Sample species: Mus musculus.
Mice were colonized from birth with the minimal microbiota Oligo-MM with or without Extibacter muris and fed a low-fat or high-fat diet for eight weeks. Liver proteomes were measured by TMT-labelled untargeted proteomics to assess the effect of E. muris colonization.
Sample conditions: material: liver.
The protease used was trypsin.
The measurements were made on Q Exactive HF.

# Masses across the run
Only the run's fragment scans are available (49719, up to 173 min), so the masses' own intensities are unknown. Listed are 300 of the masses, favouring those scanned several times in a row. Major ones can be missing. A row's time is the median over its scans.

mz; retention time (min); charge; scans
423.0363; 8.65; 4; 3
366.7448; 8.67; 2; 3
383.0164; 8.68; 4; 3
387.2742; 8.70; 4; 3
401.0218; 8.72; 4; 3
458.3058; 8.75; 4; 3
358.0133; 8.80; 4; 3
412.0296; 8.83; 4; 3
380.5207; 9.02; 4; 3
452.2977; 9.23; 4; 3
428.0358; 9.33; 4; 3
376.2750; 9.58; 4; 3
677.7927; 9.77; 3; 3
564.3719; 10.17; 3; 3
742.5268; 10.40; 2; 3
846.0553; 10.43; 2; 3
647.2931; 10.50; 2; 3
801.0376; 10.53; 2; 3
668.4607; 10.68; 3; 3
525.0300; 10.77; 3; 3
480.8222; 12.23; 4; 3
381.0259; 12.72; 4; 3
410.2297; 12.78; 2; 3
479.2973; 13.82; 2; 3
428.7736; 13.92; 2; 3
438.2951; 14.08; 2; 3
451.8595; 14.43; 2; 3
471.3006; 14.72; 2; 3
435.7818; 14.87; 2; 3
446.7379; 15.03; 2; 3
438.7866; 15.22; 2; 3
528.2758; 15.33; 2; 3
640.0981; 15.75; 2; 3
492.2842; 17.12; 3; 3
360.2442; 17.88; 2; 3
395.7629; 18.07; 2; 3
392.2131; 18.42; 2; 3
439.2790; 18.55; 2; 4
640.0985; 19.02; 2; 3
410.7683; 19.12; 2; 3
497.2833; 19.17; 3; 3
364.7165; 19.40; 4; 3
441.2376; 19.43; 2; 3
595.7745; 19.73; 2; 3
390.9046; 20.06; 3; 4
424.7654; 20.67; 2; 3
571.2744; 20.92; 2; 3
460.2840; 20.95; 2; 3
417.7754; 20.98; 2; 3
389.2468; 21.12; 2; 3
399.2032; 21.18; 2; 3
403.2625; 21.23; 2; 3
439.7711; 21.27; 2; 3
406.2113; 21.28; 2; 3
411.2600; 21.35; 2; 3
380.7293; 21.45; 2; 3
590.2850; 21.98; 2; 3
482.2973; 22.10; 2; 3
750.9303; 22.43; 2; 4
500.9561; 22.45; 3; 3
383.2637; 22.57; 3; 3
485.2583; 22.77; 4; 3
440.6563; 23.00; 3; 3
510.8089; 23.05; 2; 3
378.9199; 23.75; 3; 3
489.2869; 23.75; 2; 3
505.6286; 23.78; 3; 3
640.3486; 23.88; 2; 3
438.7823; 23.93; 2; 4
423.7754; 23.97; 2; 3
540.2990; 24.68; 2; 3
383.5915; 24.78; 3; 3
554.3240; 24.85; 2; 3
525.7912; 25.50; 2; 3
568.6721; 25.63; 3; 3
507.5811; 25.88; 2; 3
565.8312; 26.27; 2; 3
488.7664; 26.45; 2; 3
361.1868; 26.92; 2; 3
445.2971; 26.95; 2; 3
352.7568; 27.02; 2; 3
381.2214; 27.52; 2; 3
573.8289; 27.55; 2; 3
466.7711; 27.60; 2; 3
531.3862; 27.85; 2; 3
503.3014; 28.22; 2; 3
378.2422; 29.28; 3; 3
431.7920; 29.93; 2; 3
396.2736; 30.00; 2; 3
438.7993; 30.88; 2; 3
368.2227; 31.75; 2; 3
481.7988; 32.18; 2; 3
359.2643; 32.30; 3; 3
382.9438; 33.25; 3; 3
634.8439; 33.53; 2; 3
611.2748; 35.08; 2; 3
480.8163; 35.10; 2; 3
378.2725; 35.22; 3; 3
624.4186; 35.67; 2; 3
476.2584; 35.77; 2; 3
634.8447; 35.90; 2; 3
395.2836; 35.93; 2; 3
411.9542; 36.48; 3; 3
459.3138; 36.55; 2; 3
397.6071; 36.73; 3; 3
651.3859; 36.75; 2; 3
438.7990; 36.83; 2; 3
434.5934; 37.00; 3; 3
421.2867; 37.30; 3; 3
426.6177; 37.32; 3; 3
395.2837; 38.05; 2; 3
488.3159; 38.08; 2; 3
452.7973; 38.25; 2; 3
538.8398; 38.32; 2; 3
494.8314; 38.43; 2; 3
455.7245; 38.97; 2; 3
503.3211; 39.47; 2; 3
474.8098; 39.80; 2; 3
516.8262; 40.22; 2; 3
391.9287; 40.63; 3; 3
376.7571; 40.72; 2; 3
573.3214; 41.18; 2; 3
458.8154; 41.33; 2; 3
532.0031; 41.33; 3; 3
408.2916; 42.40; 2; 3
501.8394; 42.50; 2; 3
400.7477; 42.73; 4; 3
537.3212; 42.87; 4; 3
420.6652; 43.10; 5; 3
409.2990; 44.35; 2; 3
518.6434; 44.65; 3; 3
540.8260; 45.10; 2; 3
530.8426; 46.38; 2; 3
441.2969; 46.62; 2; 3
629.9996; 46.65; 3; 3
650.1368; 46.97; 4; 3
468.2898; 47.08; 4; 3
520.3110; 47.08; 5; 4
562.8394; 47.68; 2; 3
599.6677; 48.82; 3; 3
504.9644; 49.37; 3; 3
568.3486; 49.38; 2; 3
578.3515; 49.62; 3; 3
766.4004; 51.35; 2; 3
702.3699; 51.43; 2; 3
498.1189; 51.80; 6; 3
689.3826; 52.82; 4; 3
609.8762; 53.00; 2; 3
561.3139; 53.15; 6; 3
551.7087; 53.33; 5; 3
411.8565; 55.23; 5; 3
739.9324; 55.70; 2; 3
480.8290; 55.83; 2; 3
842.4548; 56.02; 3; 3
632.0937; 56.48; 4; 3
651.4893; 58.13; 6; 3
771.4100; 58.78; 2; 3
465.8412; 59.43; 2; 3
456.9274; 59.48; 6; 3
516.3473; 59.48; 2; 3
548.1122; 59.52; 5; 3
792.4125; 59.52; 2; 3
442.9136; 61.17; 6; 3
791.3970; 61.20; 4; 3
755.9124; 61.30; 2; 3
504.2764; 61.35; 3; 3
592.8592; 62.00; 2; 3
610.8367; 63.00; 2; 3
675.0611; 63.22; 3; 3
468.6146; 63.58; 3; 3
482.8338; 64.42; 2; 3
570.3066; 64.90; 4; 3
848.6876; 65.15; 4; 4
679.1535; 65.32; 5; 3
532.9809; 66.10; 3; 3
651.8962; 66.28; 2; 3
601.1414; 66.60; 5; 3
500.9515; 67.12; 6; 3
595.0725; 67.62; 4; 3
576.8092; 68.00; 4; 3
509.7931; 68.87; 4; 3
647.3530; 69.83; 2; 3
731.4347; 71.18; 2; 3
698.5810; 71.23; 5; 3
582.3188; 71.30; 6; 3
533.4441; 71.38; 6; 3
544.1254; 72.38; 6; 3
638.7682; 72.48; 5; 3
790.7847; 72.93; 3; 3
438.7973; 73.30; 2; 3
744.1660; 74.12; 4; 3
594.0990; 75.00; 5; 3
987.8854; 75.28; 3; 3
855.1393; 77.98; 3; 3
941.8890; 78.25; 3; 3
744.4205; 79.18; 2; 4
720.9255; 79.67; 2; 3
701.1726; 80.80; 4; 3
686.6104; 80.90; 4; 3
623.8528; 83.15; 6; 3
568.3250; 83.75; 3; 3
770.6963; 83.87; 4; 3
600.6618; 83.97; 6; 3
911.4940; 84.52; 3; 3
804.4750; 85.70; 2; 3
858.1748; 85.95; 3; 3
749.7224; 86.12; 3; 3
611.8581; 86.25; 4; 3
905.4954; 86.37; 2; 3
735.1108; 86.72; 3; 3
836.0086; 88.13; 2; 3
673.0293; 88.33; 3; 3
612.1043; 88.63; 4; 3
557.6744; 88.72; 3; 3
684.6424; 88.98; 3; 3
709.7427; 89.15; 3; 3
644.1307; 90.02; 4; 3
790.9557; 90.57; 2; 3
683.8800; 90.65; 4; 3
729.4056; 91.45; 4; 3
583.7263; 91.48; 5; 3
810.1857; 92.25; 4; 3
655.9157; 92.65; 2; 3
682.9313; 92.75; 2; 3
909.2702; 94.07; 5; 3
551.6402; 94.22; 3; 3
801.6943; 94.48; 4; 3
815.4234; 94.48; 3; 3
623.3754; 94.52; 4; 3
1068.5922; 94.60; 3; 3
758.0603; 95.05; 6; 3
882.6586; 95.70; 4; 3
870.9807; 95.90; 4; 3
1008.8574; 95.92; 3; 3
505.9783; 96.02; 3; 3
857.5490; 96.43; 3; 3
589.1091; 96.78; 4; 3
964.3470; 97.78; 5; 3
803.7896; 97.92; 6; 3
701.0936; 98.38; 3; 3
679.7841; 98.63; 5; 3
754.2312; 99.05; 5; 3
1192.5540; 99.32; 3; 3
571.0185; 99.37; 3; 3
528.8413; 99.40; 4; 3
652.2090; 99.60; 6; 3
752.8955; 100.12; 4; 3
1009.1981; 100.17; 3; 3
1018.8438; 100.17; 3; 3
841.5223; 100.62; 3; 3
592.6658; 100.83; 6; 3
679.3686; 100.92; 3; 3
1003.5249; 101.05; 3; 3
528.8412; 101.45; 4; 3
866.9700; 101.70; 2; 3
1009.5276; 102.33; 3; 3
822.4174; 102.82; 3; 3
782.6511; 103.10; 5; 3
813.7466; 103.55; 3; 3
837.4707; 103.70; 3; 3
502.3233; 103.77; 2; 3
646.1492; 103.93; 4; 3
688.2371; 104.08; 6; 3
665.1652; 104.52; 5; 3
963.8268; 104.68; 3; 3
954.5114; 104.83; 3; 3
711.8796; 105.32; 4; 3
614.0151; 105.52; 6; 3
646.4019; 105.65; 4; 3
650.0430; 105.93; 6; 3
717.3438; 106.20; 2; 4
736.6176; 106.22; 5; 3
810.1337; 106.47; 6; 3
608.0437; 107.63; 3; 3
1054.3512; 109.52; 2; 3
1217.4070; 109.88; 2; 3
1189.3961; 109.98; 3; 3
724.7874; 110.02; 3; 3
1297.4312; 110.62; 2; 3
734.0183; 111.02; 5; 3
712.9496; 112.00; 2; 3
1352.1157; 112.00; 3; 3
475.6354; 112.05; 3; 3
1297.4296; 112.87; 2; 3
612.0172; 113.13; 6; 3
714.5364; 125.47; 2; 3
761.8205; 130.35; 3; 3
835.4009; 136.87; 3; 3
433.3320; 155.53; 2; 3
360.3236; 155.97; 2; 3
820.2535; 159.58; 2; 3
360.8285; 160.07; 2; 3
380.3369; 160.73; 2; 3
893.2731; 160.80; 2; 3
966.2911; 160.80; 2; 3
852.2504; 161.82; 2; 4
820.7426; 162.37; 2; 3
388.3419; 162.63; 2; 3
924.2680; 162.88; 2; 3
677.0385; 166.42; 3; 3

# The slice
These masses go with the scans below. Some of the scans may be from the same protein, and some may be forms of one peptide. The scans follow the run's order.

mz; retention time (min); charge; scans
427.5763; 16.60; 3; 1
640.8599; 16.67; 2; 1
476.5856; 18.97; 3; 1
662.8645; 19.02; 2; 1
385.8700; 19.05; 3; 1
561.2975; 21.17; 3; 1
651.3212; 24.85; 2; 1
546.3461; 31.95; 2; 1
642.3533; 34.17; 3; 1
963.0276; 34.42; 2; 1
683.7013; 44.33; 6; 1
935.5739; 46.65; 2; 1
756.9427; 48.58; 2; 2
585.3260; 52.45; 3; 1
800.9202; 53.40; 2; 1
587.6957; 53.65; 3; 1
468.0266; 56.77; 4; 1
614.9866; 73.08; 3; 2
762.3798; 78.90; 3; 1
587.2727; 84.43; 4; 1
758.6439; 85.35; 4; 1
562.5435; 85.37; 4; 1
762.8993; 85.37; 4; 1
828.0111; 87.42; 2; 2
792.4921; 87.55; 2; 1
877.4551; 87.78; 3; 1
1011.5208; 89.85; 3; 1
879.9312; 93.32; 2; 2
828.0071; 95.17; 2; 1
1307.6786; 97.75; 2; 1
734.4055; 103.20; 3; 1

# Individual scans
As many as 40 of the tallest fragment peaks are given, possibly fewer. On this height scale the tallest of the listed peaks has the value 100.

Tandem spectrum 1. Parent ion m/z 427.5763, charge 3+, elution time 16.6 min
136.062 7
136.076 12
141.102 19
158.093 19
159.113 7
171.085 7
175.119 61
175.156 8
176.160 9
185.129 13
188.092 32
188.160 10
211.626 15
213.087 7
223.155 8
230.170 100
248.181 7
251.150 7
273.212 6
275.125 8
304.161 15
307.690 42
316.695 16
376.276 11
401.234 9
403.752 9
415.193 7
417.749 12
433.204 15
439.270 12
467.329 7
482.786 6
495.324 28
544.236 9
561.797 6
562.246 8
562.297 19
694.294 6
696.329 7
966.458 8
Leading candidate: [TMT6plex]-K[TMT6plex]C[Carbamidomethyl]SASNR (probable)
Annotated peaks: y1-NH3 158.093 | y1 175.119 | cleaved tag 230.170 | b3++ 417.749 | y6 694.294

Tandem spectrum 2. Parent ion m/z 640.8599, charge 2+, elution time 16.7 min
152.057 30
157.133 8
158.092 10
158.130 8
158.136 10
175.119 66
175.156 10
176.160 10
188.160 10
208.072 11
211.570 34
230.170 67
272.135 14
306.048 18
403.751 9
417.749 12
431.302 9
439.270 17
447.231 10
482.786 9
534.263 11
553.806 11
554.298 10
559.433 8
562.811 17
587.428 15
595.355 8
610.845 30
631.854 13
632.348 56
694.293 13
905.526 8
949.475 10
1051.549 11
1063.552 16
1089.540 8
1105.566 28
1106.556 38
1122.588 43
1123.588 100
Leading candidate: [TMT6plex]-K[TMT6plex]C[Carbamidomethyl]SASNR (confident)
Annotated peaks: y1-NH3 158.092 | y1 175.119 | cleaved tag 230.170 | y2-NH3 272.135 | y4 447.231 | y5 534.263 | b6++ 553.806 | a1 559.433 | b1 587.428 | precursor-H2O++ 631.854 | precursor-NH3++ 632.348 | y6 694.293 | b4 905.526

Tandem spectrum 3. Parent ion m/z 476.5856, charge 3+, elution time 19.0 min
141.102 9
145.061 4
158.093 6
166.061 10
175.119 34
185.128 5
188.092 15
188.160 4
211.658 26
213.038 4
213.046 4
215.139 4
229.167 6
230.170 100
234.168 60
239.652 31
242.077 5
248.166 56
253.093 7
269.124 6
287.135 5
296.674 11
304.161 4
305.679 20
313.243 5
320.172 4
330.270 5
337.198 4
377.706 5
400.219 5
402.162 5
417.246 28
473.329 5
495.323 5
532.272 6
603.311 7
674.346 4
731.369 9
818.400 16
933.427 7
Leading candidate: [TMT6plex]-KHDSGAADLER (probable); else K[TMT6plex]HDSGAADLER (unlikely)
These differ only in where the modification sits.
Annotated peaks under the best match: internal SG 145.061 | y1-NH3 158.093 | y1 175.119 | cleaved tag 230.170 | b2-NH3++ 239.652 | b2++ 248.166 | internal HD 253.093 | y2-NH3 287.135 | b3-H2O++ 296.674 | y2 304.161 | b3++ 305.679 | a1 330.270 | b5++ 377.706 | y3-NH3 400.219 | y3 417.246 | b2 495.323 | y4 532.272 | y5 603.311 | y6 674.346 | y7 731.369 | y8 818.400 | y9 933.427

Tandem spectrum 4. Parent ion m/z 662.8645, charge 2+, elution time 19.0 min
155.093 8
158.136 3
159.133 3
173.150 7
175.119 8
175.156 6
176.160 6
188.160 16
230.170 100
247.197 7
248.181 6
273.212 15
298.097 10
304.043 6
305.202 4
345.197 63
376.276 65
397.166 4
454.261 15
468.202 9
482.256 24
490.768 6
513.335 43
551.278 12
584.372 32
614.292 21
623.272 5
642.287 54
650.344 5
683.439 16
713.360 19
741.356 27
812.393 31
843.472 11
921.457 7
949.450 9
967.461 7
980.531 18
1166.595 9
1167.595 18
Leading candidate: [TMT6plex]-DHC[Carbamidomethyl]VAHK[TMT6plex] (confident)
Annotated peaks: cleaved tag 230.170 | internal HC[Carbamidomethyl] 298.097 | b1 345.197 | y1 376.276 | internal HC[Carbamidomethyl]V 397.166 | a2 454.261 | internal HC[Carbamidomethyl]VA 468.202 | b2 482.256 | y6++ 490.768 | y2 513.335 | y3 584.372 | a3 614.292 | b3 642.287 | y4 683.439 | a4 713.360 | b4 741.356 | b5 812.393 | y5 843.472 | a6 921.457 | b6 949.450 | y6 980.531

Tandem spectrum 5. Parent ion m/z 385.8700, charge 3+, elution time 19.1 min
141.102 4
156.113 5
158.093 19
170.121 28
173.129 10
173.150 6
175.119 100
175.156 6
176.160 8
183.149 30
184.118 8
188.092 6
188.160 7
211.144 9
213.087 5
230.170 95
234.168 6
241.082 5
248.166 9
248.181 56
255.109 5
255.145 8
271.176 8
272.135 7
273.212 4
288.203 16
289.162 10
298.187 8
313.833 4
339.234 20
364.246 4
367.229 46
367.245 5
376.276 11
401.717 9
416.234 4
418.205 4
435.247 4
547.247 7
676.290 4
Leading candidate: [TMT6plex]-HLEEENR (confident)
Annotated peaks: y1-NH3 158.093 | y1 175.119 | b1++ 184.118 | cleaved tag 230.170 | y2-NH3 272.135 | y2 289.162 | a1 339.234 | b1 367.229 | y3 418.205 | y4 547.247 | y5 676.290

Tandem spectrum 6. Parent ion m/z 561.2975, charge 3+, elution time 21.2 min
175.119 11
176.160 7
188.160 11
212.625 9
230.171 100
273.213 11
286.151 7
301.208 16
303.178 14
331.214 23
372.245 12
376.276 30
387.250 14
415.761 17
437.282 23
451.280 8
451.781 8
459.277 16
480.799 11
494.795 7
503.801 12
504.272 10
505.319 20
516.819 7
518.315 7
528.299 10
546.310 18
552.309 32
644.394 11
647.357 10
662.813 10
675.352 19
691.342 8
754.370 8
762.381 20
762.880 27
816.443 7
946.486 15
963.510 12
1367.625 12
Leading candidate: [TMT6plex]-AASSESSGDREK[TMT6plex] (confident)
Annotated peaks: cleaved tag 230.171 | a1 273.213 | b1 301.208 | y3++ 331.214 | b2 372.245 | y1 376.276 | b3 459.277 | y7++ 504.272 | y2 505.319 | a4 518.315 | b4-H2O 528.299 | b4 546.310 | y3-NH3 644.394 | a5 647.357 | b5 675.352 | y11++ 691.342 | b6 762.381 | y5-NH3 816.443

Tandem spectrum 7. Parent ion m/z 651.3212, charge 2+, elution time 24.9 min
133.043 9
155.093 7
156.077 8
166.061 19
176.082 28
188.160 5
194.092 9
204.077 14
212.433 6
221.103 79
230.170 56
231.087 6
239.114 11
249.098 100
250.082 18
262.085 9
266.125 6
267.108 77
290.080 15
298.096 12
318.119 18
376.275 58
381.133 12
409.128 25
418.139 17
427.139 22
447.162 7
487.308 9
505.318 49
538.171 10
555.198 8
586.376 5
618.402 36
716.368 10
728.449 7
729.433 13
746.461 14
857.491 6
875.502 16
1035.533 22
Leading candidate: EHC[Carbamidomethyl]EQLEK[TMT6plex] (confident)
Annotated peaks: immonium C(cam) 133.043 | cleaved tag 230.170 | a2 239.114 | b2-H2O 249.098 | internal C[Carbamidomethyl]E-CO 262.085 | b2 267.108 | internal C[Carbamidomethyl]E 290.080 | internal HC[Carbamidomethyl] 298.096 | y1 376.275 | b3-H2O 409.128 | internal C[Carbamidomethyl]EQ 418.139 | b3 427.139 | y2-H2O 487.308 | y2 505.318 | b4-H2O 538.171 | internal HC[Carbamidomethyl]EQ 555.198 | y3 618.402 | y4-H2O 728.449 | y4-NH3 729.433 | y4 746.461 | y5-H2O 857.491 | y5 875.502 | y6 1035.533

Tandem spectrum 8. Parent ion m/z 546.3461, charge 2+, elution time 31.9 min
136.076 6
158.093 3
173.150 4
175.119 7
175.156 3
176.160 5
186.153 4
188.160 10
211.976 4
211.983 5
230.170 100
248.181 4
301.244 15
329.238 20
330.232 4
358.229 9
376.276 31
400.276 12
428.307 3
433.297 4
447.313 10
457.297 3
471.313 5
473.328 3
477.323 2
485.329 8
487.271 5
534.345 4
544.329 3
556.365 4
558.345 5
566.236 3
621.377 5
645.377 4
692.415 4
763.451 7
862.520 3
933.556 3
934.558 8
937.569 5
Leading candidate: [TMT6plex]-VAASSAK[TMT6plex] (confident)
Annotated peaks: cleaved tag 230.170 | a1 301.244 | b1 329.238 | y1 376.276 | b2 400.276 | y2 447.313 | b3 471.313 | y3 534.345 | b4 558.345 | y4 621.377 | b5 645.377 | y5 692.415 | y6 763.451

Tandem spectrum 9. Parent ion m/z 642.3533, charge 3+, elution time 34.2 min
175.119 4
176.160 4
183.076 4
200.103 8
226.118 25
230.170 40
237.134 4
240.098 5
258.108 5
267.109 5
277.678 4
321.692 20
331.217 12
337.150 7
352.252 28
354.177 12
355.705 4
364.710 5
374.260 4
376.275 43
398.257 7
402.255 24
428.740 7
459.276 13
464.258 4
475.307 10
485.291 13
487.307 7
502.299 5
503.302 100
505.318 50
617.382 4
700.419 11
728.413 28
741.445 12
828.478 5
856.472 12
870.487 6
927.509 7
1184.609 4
Leading candidate: [TMT6plex]-TATPQQAQEVHEK[TMT6plex] (confident)
Annotated peaks: internal QA 200.103 | internal PQ 226.118 | cleaved tag 230.170 | internal VH 237.134 | internal QE-H2O 240.098 | internal QE 258.108 | internal HE 267.109 | y3++ 321.692 | b1 331.217 | internal PQQ 354.177 | a2 374.260 | y1 376.275 | b2 402.255 | a3 475.307 | b3-H2O 485.291 | y2-H2O 487.307 | b3 503.302 | y2 505.318 | a5 700.419 | b5 728.413 | y4 741.445 | a6 828.478 | b6 856.472 | y5 870.487 | b7 927.509 | b9 1184.609

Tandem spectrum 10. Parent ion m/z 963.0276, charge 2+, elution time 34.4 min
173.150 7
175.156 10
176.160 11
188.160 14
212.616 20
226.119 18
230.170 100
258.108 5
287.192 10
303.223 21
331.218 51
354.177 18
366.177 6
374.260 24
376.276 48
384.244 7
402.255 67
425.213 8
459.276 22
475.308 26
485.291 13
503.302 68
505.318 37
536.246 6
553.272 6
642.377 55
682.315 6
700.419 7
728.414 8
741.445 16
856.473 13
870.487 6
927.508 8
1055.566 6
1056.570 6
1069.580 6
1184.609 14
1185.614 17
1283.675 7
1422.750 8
The same neutral mass as scan 9, in a different charge state and at about the same time. Recurring here: scan 9's b5, b6, b7, b9, y1, y2, y4 and y5.
Leading candidate: [TMT6plex]-TATPQQAQEVHEK[TMT6plex] (confident)
Annotated peaks: internal PQ 226.119 | cleaved tag 230.170 | internal QE 258.108 | a1 303.223 | b1 331.218 | internal PQQ 354.177 | internal EVH 366.177 | a2 374.260 | y1 376.276 | b2-H2O 384.244 | b2 402.255 | internal PQQA 425.213 | a3 475.308 | b3-H2O 485.291 | b3 503.302 | y2 505.318 | internal PQQAQ 553.272 | y3 642.377 | internal PQQAQE 682.315 | a5 700.419 | b5 728.414 | y4 741.445 | b6 856.473 | y5 870.487 | b7 927.508 | b8 1055.566 | b8 iso1 1056.570 | y7 1069.580 | b9 1184.609 | b9 iso1 1185.614 | b10 1283.675 | y10 1422.750

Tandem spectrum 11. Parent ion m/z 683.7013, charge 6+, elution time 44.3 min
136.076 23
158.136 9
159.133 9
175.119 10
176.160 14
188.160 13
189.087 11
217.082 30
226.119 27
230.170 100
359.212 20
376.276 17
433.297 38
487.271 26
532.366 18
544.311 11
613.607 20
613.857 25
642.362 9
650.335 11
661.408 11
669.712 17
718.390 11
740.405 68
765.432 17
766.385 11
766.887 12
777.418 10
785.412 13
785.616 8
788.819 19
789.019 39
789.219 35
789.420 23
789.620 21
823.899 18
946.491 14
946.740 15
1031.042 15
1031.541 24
Leading candidate: unidentified

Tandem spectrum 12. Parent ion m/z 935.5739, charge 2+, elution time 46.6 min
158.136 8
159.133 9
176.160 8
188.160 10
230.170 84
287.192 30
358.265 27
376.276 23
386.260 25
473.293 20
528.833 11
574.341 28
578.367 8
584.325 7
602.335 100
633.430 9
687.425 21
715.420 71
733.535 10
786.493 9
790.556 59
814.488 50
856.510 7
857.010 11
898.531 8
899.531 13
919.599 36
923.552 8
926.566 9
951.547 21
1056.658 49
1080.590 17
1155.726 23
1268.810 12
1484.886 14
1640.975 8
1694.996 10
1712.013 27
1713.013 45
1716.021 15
Leading candidate: [TMT6plex]-GVSEIVHEGK[TMT6plex]K[TMT6plex] (confident)
Annotated peaks: cleaved tag 230.170 | b1 287.192 | a2 358.265 | y1 376.276 | b2 386.260 | b3 473.293 | y5++ 528.833 | a4 574.341 | y6++ 578.367 | b4-H2O 584.325 | b4 602.335 | a5 687.425 | b5 715.420 | y2 733.535 | a6 786.493 | y3 790.556 | b6 814.488 | y4 919.599 | a7 923.552 | precursor-H2O++ 926.566 | b7 951.547 | y5 1056.658 | b8 1080.590 | y6 1155.726 | y7 1268.810 | y9 1484.886

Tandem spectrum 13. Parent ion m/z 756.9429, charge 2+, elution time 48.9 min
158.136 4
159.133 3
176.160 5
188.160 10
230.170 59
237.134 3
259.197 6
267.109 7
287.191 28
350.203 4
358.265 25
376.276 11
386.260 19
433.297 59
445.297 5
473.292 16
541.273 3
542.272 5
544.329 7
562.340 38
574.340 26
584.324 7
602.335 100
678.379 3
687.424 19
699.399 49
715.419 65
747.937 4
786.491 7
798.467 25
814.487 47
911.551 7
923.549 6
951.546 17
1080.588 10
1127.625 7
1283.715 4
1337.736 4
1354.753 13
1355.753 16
Against scan 12, this peptide measures about 357.26 Da lighter. The peaks in common include scan 12's b2, b3, b4, b5, b6, b7, b8 and y1. Shifted by that mass: scan 12's y3 to 433.297 (y2 here), y4 to 562.340 (y3 here), y5 to 699.399 (y4 here), y6 to 798.467 (y5 here), y7 to 911.551 (y6 here).
Leading candidate: [TMT6plex]-GVSEIVHEGK[TMT6plex] (confident)
Annotated peaks: cleaved tag 230.170 | internal VH 237.134 | a1 259.197 | internal HE 267.109 | b1 287.191 | a2 358.265 | y1 376.276 | b2 386.260 | y2 433.297 | a3 445.297 | b3 473.292 | y3-H2O 544.329 | y3 562.340 | a4 574.340 | b4-H2O 584.324 | b4 602.335 | a5 687.424 | y4 699.399 | b5 715.419 | precursor-H2O++ 747.937 | a6 786.491 | y5 798.467 | b6 814.487 | y6 911.551 | a7 923.549 | b7 951.546 | b8 1080.588 | y8 1127.625

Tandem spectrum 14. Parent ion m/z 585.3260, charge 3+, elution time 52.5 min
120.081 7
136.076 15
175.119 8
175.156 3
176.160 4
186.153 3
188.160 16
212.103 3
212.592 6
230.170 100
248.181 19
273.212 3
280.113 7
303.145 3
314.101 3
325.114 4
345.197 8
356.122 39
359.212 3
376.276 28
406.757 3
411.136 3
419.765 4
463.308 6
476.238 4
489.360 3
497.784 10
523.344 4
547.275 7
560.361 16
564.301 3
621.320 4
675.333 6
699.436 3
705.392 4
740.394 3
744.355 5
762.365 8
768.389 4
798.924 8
Leading candidate: [TMT6plex]-DMAQSIYRPSK[TMT6plex] (confident)
Annotated peaks: immonium Y 136.076 | cleaved tag 230.170 | b1 345.197 | y1 376.276 | y2 463.308 | b2 476.238 | b3 547.275 | y3 560.361 | b4 675.333 | y4-NH3 699.436 | y10++ 705.392 | b5-H2O 744.355 | b5 762.365

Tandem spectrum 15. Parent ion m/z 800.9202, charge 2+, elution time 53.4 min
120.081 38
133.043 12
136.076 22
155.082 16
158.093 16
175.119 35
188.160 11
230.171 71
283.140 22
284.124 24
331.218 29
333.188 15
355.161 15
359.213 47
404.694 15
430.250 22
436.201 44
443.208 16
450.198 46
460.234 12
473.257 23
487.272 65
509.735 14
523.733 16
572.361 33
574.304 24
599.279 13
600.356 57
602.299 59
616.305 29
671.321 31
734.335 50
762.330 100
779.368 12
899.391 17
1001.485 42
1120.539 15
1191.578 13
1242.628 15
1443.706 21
Leading candidate: [TMT6plex]-EAGLPGQATSPMGR (probable)
Annotated peaks: y1-NH3 158.093 | y1 175.119 | cleaved tag 230.171 | internal PGQ 283.140 | a1 331.218 | b1 359.213 | b2 430.250 | y4-NH3 443.208 | y4 460.234 | b3 487.272 | a4 572.361 | b4 600.356 | y10 1001.485 | y13 1242.628

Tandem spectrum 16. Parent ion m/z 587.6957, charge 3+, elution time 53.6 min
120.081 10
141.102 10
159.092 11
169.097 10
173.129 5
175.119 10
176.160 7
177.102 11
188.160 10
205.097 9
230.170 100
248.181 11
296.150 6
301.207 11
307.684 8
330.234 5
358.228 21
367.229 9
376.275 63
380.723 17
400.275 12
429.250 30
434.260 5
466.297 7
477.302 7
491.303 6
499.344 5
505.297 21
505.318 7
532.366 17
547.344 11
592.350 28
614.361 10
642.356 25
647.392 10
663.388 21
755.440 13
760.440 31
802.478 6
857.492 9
Leading candidate: [TMT6plex]-AVVK[TMT6plex]LEGDN[Deamidated]K[TMT6plex] (confident)
Annotated peaks: cleaved tag 230.170 | b1 301.207 | y1 376.275 | b2 400.275 | y2 491.303 | b3 499.344

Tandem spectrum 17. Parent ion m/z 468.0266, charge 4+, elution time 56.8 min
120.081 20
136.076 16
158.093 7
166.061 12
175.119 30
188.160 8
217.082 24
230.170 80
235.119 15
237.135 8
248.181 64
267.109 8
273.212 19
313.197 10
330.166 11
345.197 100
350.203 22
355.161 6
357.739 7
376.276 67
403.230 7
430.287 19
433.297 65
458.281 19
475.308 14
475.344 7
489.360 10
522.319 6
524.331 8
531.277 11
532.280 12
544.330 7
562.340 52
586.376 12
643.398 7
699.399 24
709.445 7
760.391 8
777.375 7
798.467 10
Relative to scan 13, the neutral mass is about 356.21 Da heavier. Shared peaks include that scan's y1, y2, y3, y4 and y5. Moved by the same mass: scan 13's b1 to 643.398 (b4 here).
Leading candidate: DIK[TMT6plex]GVSEIVHEGK[TMT6plex] (confident)
Annotated peaks: cleaved tag 230.170 | b4-H2O++ 313.197 | internal SEI 330.166 | y4++ 350.203 | y1 376.276 | y2 433.297 | y3-H2O 544.330 | y3 562.340 | b3 586.376 | b4 643.398 | y4 699.399 | y5 798.467

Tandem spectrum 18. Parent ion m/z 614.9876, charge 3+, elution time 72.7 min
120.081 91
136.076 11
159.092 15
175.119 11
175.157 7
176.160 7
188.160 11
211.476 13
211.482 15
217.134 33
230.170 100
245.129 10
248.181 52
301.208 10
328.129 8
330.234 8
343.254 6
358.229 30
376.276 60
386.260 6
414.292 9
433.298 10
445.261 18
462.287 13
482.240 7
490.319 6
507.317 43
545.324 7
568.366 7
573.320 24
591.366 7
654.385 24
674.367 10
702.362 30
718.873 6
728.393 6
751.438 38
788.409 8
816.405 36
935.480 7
Leading candidate: [TMT6plex]-QSQENFEPFMK[TMT6plex] (confident)
Annotated peaks: immonium F 120.081 | internal PF-CO 217.134 | cleaved tag 230.170 | internal PF 245.129 | a1 330.234 | b1 358.229 | y1 376.276 | b2 445.261 | y2 507.317 | a3 545.324 | b3 573.320 | y3 654.385 | a4 674.367 | b4 702.362 | y4 751.438 | a5 788.409 | b5 816.405

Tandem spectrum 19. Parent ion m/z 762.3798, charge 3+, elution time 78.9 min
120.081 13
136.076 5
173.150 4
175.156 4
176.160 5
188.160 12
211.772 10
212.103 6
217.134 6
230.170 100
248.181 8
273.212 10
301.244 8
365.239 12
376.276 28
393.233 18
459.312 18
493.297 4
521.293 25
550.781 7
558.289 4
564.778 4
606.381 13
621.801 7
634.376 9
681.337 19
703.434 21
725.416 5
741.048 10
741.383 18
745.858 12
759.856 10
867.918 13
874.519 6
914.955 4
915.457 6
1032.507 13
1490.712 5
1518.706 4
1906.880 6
Leading candidate: [TMT6plex]-YQLQSQENFEPFM[Oxidation]K[TMT6plex] with a sodium ion in place of a proton (+21.982 Da); the site is not settled (unlikely)
Annotated peaks: immonium F 120.081 | immonium Y 136.076 | cleaved tag 230.170 | a1 365.239 | y1 376.276 | b1 393.233 | y2-CH4SO 459.312 | a2 493.297 | b2 521.293 | a3 606.381 | b3 634.376 | y4-CH4SO 703.434 | precursor-CH4SO+++ 741.048 | precursor-CH4SO+++ iso1 741.383 | a10 1490.712 | b10 1518.706

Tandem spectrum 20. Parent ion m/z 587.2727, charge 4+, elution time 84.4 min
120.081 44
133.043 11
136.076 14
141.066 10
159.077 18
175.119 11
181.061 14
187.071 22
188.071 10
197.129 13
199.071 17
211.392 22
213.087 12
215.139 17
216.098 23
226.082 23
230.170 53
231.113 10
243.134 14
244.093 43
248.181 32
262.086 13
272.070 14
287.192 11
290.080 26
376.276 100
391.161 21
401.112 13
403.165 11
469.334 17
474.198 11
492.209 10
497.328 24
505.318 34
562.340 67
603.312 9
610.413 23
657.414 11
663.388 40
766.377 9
Leading candidate: NEFTLGEEC[Carbamidomethyl]ELETMTGEK[TMT6plex] (probable)
Annotated peaks: immonium F 120.081 | immonium C(cam) 133.043 | internal TG-H2O 141.066 | internal TG 159.077 | internal GE 187.071 | internal TL-H2O 197.129 | internal TL 215.139 | a2 216.098 | b2-H2O 226.082 | cleaved tag 230.170 | internal EL 243.134 | b2 244.093 | internal EC[Carbamidomethyl]-CO 262.086 | internal EC[Carbamidomethyl]-H2O 272.070 | internal EC[Carbamidomethyl] 290.080 | y1 376.276 | b3 391.161 | internal C[Carbamidomethyl]EL 403.165 | b4-H2O 474.198 | b4 492.209 | y2 505.318 | y3 562.340 | y4 663.388

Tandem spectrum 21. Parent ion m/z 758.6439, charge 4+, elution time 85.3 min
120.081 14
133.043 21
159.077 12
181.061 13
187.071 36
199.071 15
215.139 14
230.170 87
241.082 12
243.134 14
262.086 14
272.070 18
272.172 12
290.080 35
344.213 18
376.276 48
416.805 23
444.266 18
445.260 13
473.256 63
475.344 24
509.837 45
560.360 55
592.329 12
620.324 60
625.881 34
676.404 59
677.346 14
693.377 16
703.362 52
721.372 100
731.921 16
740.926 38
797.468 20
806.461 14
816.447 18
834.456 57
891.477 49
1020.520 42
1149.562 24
Leading candidate: [TMT6plex]-NEFTLGEEC[Carbamidomethyl]ELETMTGEK[TMT6plex]VK[TMT6plex] (confident)
Annotated peaks: immonium F 120.081 | immonium C(cam) 133.043 | internal TG 159.077 | internal GE 187.071 | internal TL 215.139 | cleaved tag 230.170 | internal EL 243.134 | internal EC[Carbamidomethyl]-CO 262.086 | internal EC[Carbamidomethyl]-H2O 272.070 | internal EC[Carbamidomethyl] 290.080 | b1 344.213 | y1 376.276 | y3++ 416.805 | a2 445.260 | b2 473.256 | y2 475.344 | y5++ 509.837 | y6++ 560.360 | a3 592.329 | b3 620.324 | y7++ 625.881 | y8++ 676.404 | a4 693.377 | b4-H2O 703.362 | b4 721.372 | y9-H2O++ 731.921 | y9++ 740.926 | y10++ 797.468 | a5 806.461 | b5-H2O 816.447 | b5 834.456 | b6 891.477 | b7 1020.520 | b8 1149.562

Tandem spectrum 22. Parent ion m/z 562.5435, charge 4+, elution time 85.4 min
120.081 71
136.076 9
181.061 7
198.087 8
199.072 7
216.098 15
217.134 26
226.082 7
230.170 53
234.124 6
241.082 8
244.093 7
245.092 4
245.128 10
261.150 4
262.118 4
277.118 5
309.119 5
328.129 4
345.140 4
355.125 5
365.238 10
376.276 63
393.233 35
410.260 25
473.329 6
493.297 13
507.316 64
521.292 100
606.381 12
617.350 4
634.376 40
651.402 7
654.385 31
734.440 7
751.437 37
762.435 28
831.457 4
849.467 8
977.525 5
Compared with scan 18, the neutral mass is about 404.20 Da heavier. The peaks in common include scan 18's y1, y2, y3 and y4. Moved by the same mass: that scan's b1 to 762.435 (b4 here), b2 to 849.467 (b5 here), b3 to 977.525 (b6 here).
Leading candidate: [TMT6plex]-YQLQSQENFEPFMK[TMT6plex] (confident)
Annotated peaks: immonium F 120.081 | immonium Y 136.076 | internal QS-H2O 198.087 | internal QS 216.098 | internal PF-CO 217.134 | internal EN-H2O 226.082 | cleaved tag 230.170 | internal NF-CO 234.124 | internal EN 244.093 | internal PF 245.128 | internal NF 262.118 | internal FE 277.118 | internal SQE 345.140 | a1 365.238 | y1 376.276 | b1 393.233 | a2 493.297 | y2 507.316 | b2 521.292 | a3 606.381 | b3-NH3 617.350 | b3 634.376 | y3 654.385 | a4 734.440 | y4 751.437 | b4 762.435 | b5-H2O 831.457 | b5 849.467 | b6 977.525

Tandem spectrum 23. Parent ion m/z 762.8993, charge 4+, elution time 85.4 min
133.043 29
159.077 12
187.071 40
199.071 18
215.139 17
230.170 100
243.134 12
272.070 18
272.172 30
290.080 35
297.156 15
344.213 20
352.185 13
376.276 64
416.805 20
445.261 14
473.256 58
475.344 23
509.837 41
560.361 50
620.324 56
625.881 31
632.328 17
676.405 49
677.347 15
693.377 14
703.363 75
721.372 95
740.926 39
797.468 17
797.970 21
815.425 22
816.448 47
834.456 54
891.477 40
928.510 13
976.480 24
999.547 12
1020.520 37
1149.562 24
Leading candidate: [TMT6plex]-NEFTLGEEC[Carbamidomethyl]ELETM[Oxidation]TGEK[TMT6plex]VK[TMT6plex] as its M+1 isotope (probable)
Annotated peaks: immonium C(cam) 133.043 | internal TG 159.077 | internal GE 187.071 | internal TL 215.139 | cleaved tag 230.170 | internal EL 243.134 | internal EC[Carbamidomethyl]-H2O 272.070 | internal EC[Carbamidomethyl] 290.080 | b1 344.213 | y1 376.276 | y3++ 416.805 | a2 445.261 | b2 473.256 | y2 475.344 | y5++ 509.837 | y6++ 560.361 | b3 620.324 | a4 693.377 | b4-H2O 703.363 | b4 721.372 | b5-H2O 816.448 | b5 834.456 | b6 891.477 | b7 1020.520 | b8 1149.562

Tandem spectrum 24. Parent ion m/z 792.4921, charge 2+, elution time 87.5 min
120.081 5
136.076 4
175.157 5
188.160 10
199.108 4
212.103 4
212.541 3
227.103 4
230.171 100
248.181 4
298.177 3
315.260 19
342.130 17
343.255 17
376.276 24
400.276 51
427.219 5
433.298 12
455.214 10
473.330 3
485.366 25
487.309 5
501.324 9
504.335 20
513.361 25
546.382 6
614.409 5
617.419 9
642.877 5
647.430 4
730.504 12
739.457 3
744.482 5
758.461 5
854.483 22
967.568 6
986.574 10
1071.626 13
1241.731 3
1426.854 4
Leading candidate: [TMT6plex]-IGLPEDLIQK[TMT6plex] (confident)
Annotated peaks: internal PE-CO 199.108 | internal PE 227.103 | cleaved tag 230.171 | a1 315.260 | internal PED 342.130 | b1 343.255 | y1 376.276 | b2 400.276 | internal LPED 455.214 | a3 485.366 | y2-NH3 487.309 | y2 504.335 | b3 513.361 | y3 617.419 | y4 730.504 | b5 739.457 | b6 854.483 | b7 967.568 | y7 1071.626 | y9 1241.731

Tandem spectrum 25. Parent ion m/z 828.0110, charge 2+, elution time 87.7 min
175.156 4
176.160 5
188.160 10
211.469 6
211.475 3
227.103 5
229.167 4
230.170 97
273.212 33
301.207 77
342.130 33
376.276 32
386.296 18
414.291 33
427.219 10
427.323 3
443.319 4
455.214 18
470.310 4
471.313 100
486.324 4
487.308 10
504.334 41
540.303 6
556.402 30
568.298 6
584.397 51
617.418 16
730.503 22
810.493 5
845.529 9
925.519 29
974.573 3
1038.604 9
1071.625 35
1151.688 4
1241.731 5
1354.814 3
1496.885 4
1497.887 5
Relative to scan 24, the neutral mass is about 71.04 Da heavier. Recurring here: scan 24's y1, y2, y3, y4, y7 and y9. Moved by the same mass: scan 24's b1 to 414.291 (b2 here), b2 to 471.313 (b3 here), b3 to 584.397 (b4 here), b5 to 810.493 (b6 here), b6 to 925.519 (b7 here).
Leading candidate: [TMT6plex]-AIGLPEDLIQK[TMT6plex] (confident)
Annotated peaks: internal PE 227.103 | cleaved tag 230.170 | a1 273.212 | b1 301.207 | internal PED 342.130 | y1 376.276 | a2 386.296 | b2 414.291 | a3 443.319 | internal LPED 455.214 | b3 471.313 | y2-H2O 486.324 | y2-NH3 487.308 | y2 504.334 | a4 556.402 | internal PEDLI 568.298 | b4 584.397 | y3 617.418 | y4 730.503 | b6 810.493 | y5 845.529 | b7 925.519 | y6 974.573 | b8 1038.604 | y7 1071.625 | b9 1151.688 | y9 1241.731 | y10 1354.814

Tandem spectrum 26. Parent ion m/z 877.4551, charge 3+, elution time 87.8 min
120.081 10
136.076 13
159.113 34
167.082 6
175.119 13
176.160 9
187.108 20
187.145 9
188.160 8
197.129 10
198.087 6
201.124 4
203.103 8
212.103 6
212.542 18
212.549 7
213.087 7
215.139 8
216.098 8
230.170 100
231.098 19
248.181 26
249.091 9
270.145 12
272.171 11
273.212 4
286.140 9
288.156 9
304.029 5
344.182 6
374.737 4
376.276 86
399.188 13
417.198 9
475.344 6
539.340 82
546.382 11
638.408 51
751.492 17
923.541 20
Leading candidate: SVTELNGDTITNTM[Oxidation]TLGDIVYK[TMT6plex] (probable)
Annotated peaks: immonium Y 136.076 | a2 159.113 | b2 187.108 | internal TI-CO 187.145 | internal TI-H2O 197.129 | internal TN-H2O 198.087 | internal VT 201.124 | internal TE-CO 203.103 | internal TE-H2O 213.087 | internal TI 215.139 | internal TN 216.098 | cleaved tag 230.170 | internal TE 231.098 | internal TM[Oxidation] 249.091 | b3-H2O 270.145 | internal LGD 286.140 | b3 288.156 | internal TEL 344.182 | y1 376.276 | b4-H2O 399.188 | b4 417.198 | y2 539.340 | y3 638.408 | y4 751.492 | y6 923.541

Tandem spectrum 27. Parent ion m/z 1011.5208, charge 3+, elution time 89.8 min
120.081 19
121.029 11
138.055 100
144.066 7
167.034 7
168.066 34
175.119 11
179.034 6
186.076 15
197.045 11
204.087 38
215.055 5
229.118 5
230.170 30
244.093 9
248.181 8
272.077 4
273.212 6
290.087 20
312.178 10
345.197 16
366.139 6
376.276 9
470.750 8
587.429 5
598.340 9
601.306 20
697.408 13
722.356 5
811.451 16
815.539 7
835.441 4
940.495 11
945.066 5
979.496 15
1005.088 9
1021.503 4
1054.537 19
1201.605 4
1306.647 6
Relative to scan 21, this peptide measures about 0.99 Da heavier. Shared peaks include scan 21's y1. Moved by the same mass: that scan's b4 to 722.356, b5 to 835.441, b7 to 1021.503.
Leading candidate: [TMT6plex]-N[Deamidated]EFTLGEEC[Carbamidomethyl]ELETMTGEK[TMT6plex]VK[TMT6plex] (likely)
Annotated peaks: immonium F 120.081 | cleaved tag 230.170 | b1 345.197 | y1 376.276 | b4 722.356 | b5 835.441 | b7 1021.503

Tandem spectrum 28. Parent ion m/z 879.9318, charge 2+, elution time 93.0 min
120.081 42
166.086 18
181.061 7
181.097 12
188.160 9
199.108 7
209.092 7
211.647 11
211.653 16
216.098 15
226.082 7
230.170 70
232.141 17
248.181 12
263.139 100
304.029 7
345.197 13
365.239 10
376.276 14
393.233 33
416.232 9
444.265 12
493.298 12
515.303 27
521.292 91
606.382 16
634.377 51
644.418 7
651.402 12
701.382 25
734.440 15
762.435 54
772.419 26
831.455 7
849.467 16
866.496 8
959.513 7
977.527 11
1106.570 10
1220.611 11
Compared with scan 22, the neutral mass is about 488.30 Da lighter. Recurring here: that scan's b1, b2, b3, b4, b5 and b6. Moved by the same mass: that scan's y3 to 166.086 (y1 here), y4 to 263.139 (y2 here).
Leading candidate: [TMT6plex]-YQLQSQENFEPF (confident)
Annotated peaks: immonium F 120.081 | y1 166.086 | internal QS 216.098 | cleaved tag 230.170 | y2 263.139 | a1 365.239 | b1 393.233 | a2 493.298 | b2 521.292 | a3 606.382 | b3 634.377 | a4 734.440 | b4 762.435 | b5-H2O 831.455 | b5 849.467 | b6-H2O 959.513 | b6 977.527 | b7 1106.570 | b8 1220.611

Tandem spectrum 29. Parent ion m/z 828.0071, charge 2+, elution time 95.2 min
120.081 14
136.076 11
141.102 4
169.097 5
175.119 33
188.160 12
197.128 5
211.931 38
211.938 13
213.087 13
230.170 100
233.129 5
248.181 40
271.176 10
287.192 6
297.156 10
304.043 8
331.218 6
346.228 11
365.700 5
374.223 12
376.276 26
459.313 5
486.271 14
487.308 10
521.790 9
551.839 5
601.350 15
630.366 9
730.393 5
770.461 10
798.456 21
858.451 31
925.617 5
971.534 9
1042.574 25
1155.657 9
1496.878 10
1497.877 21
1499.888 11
Leading candidate: [TMT6plex]-GSLNEQIALVLIR (confident)
Annotated peaks: y1 175.119 | cleaved tag 230.170 | y2-NH3 271.176 | b1 287.192 | a2 346.228 | b2 374.223 | a3 459.313 | b3 487.308 | b4 601.350 | b5 730.393 | b6 858.451 | y8 925.617 | b7 971.534 | b8 1042.574 | b9 1155.657

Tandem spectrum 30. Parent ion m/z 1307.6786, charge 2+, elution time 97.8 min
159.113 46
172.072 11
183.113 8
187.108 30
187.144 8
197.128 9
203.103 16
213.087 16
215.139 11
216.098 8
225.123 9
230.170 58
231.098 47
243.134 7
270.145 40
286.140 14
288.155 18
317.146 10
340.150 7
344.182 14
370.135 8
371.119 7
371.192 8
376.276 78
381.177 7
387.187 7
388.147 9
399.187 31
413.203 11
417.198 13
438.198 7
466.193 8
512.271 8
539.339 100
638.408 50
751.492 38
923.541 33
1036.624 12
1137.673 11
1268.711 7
Relative to scan 26, the neutral mass is about 16.00 Da lighter. Recurring here: scan 26's b2, b3, b4, y1, y2, y3, y4 and y6.
Leading candidate: SVTELNGDTITNTMTLGDIVYK[TMT6plex] (confident)
Annotated peaks: a2 159.113 | internal NG 172.072 | b2 187.108 | internal TI-CO 187.144 | internal TI-H2O 197.128 | internal TE-CO 203.103 | internal TE-H2O 213.087 | internal TI 215.139 | internal TN 216.098 | internal EL-H2O 225.123 | cleaved tag 230.170 | internal TE 231.098 | internal EL 243.134 | b3-H2O 270.145 | internal LGD 286.140 | b3 288.155 | internal TNT 317.146 | internal TEL 344.182 | y1 376.276 | internal GDTI 387.187 | internal NGDT 388.147 | b4-H2O 399.187 | b4 417.198 | b5-H2O 512.271 | y2 539.339 | y3 638.408 | y4 751.492 | y6 923.541 | y7 1036.624 | y8 1137.673 | y9 1268.711

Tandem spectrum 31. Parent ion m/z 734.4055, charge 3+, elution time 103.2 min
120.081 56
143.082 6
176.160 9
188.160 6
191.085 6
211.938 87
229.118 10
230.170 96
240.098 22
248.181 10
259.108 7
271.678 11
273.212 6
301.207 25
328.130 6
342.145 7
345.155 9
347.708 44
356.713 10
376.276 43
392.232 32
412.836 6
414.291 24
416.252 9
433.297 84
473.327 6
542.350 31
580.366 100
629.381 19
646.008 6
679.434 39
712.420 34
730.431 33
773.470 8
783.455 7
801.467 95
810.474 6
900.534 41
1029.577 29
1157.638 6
Leading candidate: [TMT6plex]-ALQSTAVEQFSMVFGK[TMT6plex] (confident)
Annotated peaks: immonium F 120.081 | internal VE 229.118 | cleaved tag 230.170 | a1 273.212 | b1 301.207 | y1 376.276 | b2 414.291 | y2 433.297 | b3 542.350 | y3 580.366 | b4 629.381 | y4 679.434 | b5-H2O 712.420 | b5 730.431 | a6 773.470 | b6-H2O 783.455 | b6 801.467 | y5 810.474 | b7 900.534 | b8 1029.577 | b9 1157.638

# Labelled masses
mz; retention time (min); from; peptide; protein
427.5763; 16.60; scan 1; [TMT6plex]-K[TMT6plex]C[Carbamidomethyl]SASNR; Rps21
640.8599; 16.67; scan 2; [TMT6plex]-K[TMT6plex]C[Carbamidomethyl]SASNR; Rps21
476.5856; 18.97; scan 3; [TMT6plex]-KHDSGAADLER (site uncertain); Hypk
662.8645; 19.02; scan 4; [TMT6plex]-DHC[Carbamidomethyl]VAHK[TMT6plex]; Uqcrh
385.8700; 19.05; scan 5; [TMT6plex]-HLEEENR; Auh
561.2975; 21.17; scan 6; [TMT6plex]-AASSESSGDREK[TMT6plex]; Sf3b2
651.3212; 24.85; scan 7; EHC[Carbamidomethyl]EQLEK[TMT6plex]; Uqcrh
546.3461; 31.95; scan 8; [TMT6plex]-VAASSAK[TMT6plex]; Auh
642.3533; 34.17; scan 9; [TMT6plex]-TATPQQAQEVHEK[TMT6plex]; Tpi1
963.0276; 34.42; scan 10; [TMT6plex]-TATPQQAQEVHEK[TMT6plex]; Tpi1
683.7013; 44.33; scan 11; unassigned; -
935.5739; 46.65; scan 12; [TMT6plex]-GVSEIVHEGK[TMT6plex]K[TMT6plex]; Fabp1
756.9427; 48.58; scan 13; [TMT6plex]-GVSEIVHEGK[TMT6plex]; Fabp1
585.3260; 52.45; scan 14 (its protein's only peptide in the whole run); [TMT6plex]-DMAQSIYRPSK[TMT6plex]; Snw1 (rests on one peptide)
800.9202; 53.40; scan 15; [TMT6plex]-EAGLPGQATSPMGR; Coq8a
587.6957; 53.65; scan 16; [TMT6plex]-AVVK[TMT6plex]LEGDN[Deamidated]K[TMT6plex]; Fabp1
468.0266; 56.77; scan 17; DIK[TMT6plex]GVSEIVHEGK[TMT6plex]; Fabp1
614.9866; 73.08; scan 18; [TMT6plex]-QSQENFEPFMK[TMT6plex]; Fabp1
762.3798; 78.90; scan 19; [TMT6plex]-YQLQSQENFEPFM[Oxidation]K[TMT6plex] plus a sodium ion in place of a proton (+21.982 Da), site not determined (only a guess); Fabp1, if the peptide is right
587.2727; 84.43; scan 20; NEFTLGEEC[Carbamidomethyl]ELETMTGEK[TMT6plex]; Fabp1
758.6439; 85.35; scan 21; [TMT6plex]-NEFTLGEEC[Carbamidomethyl]ELETMTGEK[TMT6plex]VK[TMT6plex]; Fabp1
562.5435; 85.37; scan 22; [TMT6plex]-YQLQSQENFEPFMK[TMT6plex]; Fabp1
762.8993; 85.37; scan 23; [TMT6plex]-NEFTLGEEC[Carbamidomethyl]ELETM[Oxidation]TGEK[TMT6plex]VK[TMT6plex] as its M+1 isotope; Fabp1
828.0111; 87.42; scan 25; [TMT6plex]-AIGLPEDLIQK[TMT6plex]; Fabp1
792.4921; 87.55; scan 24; [TMT6plex]-IGLPEDLIQK[TMT6plex]; Fabp1
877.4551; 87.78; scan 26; SVTELNGDTITNTM[Oxidation]TLGDIVYK[TMT6plex]; Fabp1
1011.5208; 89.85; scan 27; [TMT6plex]-N[Deamidated]EFTLGEEC[Carbamidomethyl]ELETMTGEK[TMT6plex]VK[TMT6plex] (uncertain); Fabp1, if the peptide is right
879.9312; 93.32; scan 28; [TMT6plex]-YQLQSQENFEPF; Fabp1
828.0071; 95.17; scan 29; [TMT6plex]-GSLNEQIALVLIR; Acbd5
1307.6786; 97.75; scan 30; SVTELNGDTITNTMTLGDIVYK[TMT6plex]; Fabp1
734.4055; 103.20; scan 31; [TMT6plex]-ALQSTAVEQFSMVFGK[TMT6plex]; Coq8a

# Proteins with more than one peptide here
- Scans 4 and 7: 2 peptides of Cytochrome b-c1 complex subunit 6, mitochondrial (Uqcrh, P99028). These scans cover residues 33-40 and 77-83 of its 89 residues.
- Scans 5 and 8: 2 peptides of Methylglutaconyl-CoA hydratase, mitochondrial (Auh, Q9JLZ3). These scans cover residues 56-62 and 173-179 of its 314 residues.
- Scans 12, 13, 16, 17, 18, 20, 21, 22, 23, 24, 25, 26, 28 and 30: 12 peptides of Fatty acid-binding protein, liver (Fabp1, P12710). These scans cover residues 7-31, 34-47, 61-90 and 100-121 of its 127 residues. Scans 19 and 27 may belong here too.
- Scans 15 and 31: 2 peptides of Atypical kinase COQ8A, mitochondrial (Coq8a, Q60936). These scans cover residues 42-57 and 124-137 of its 645 residues.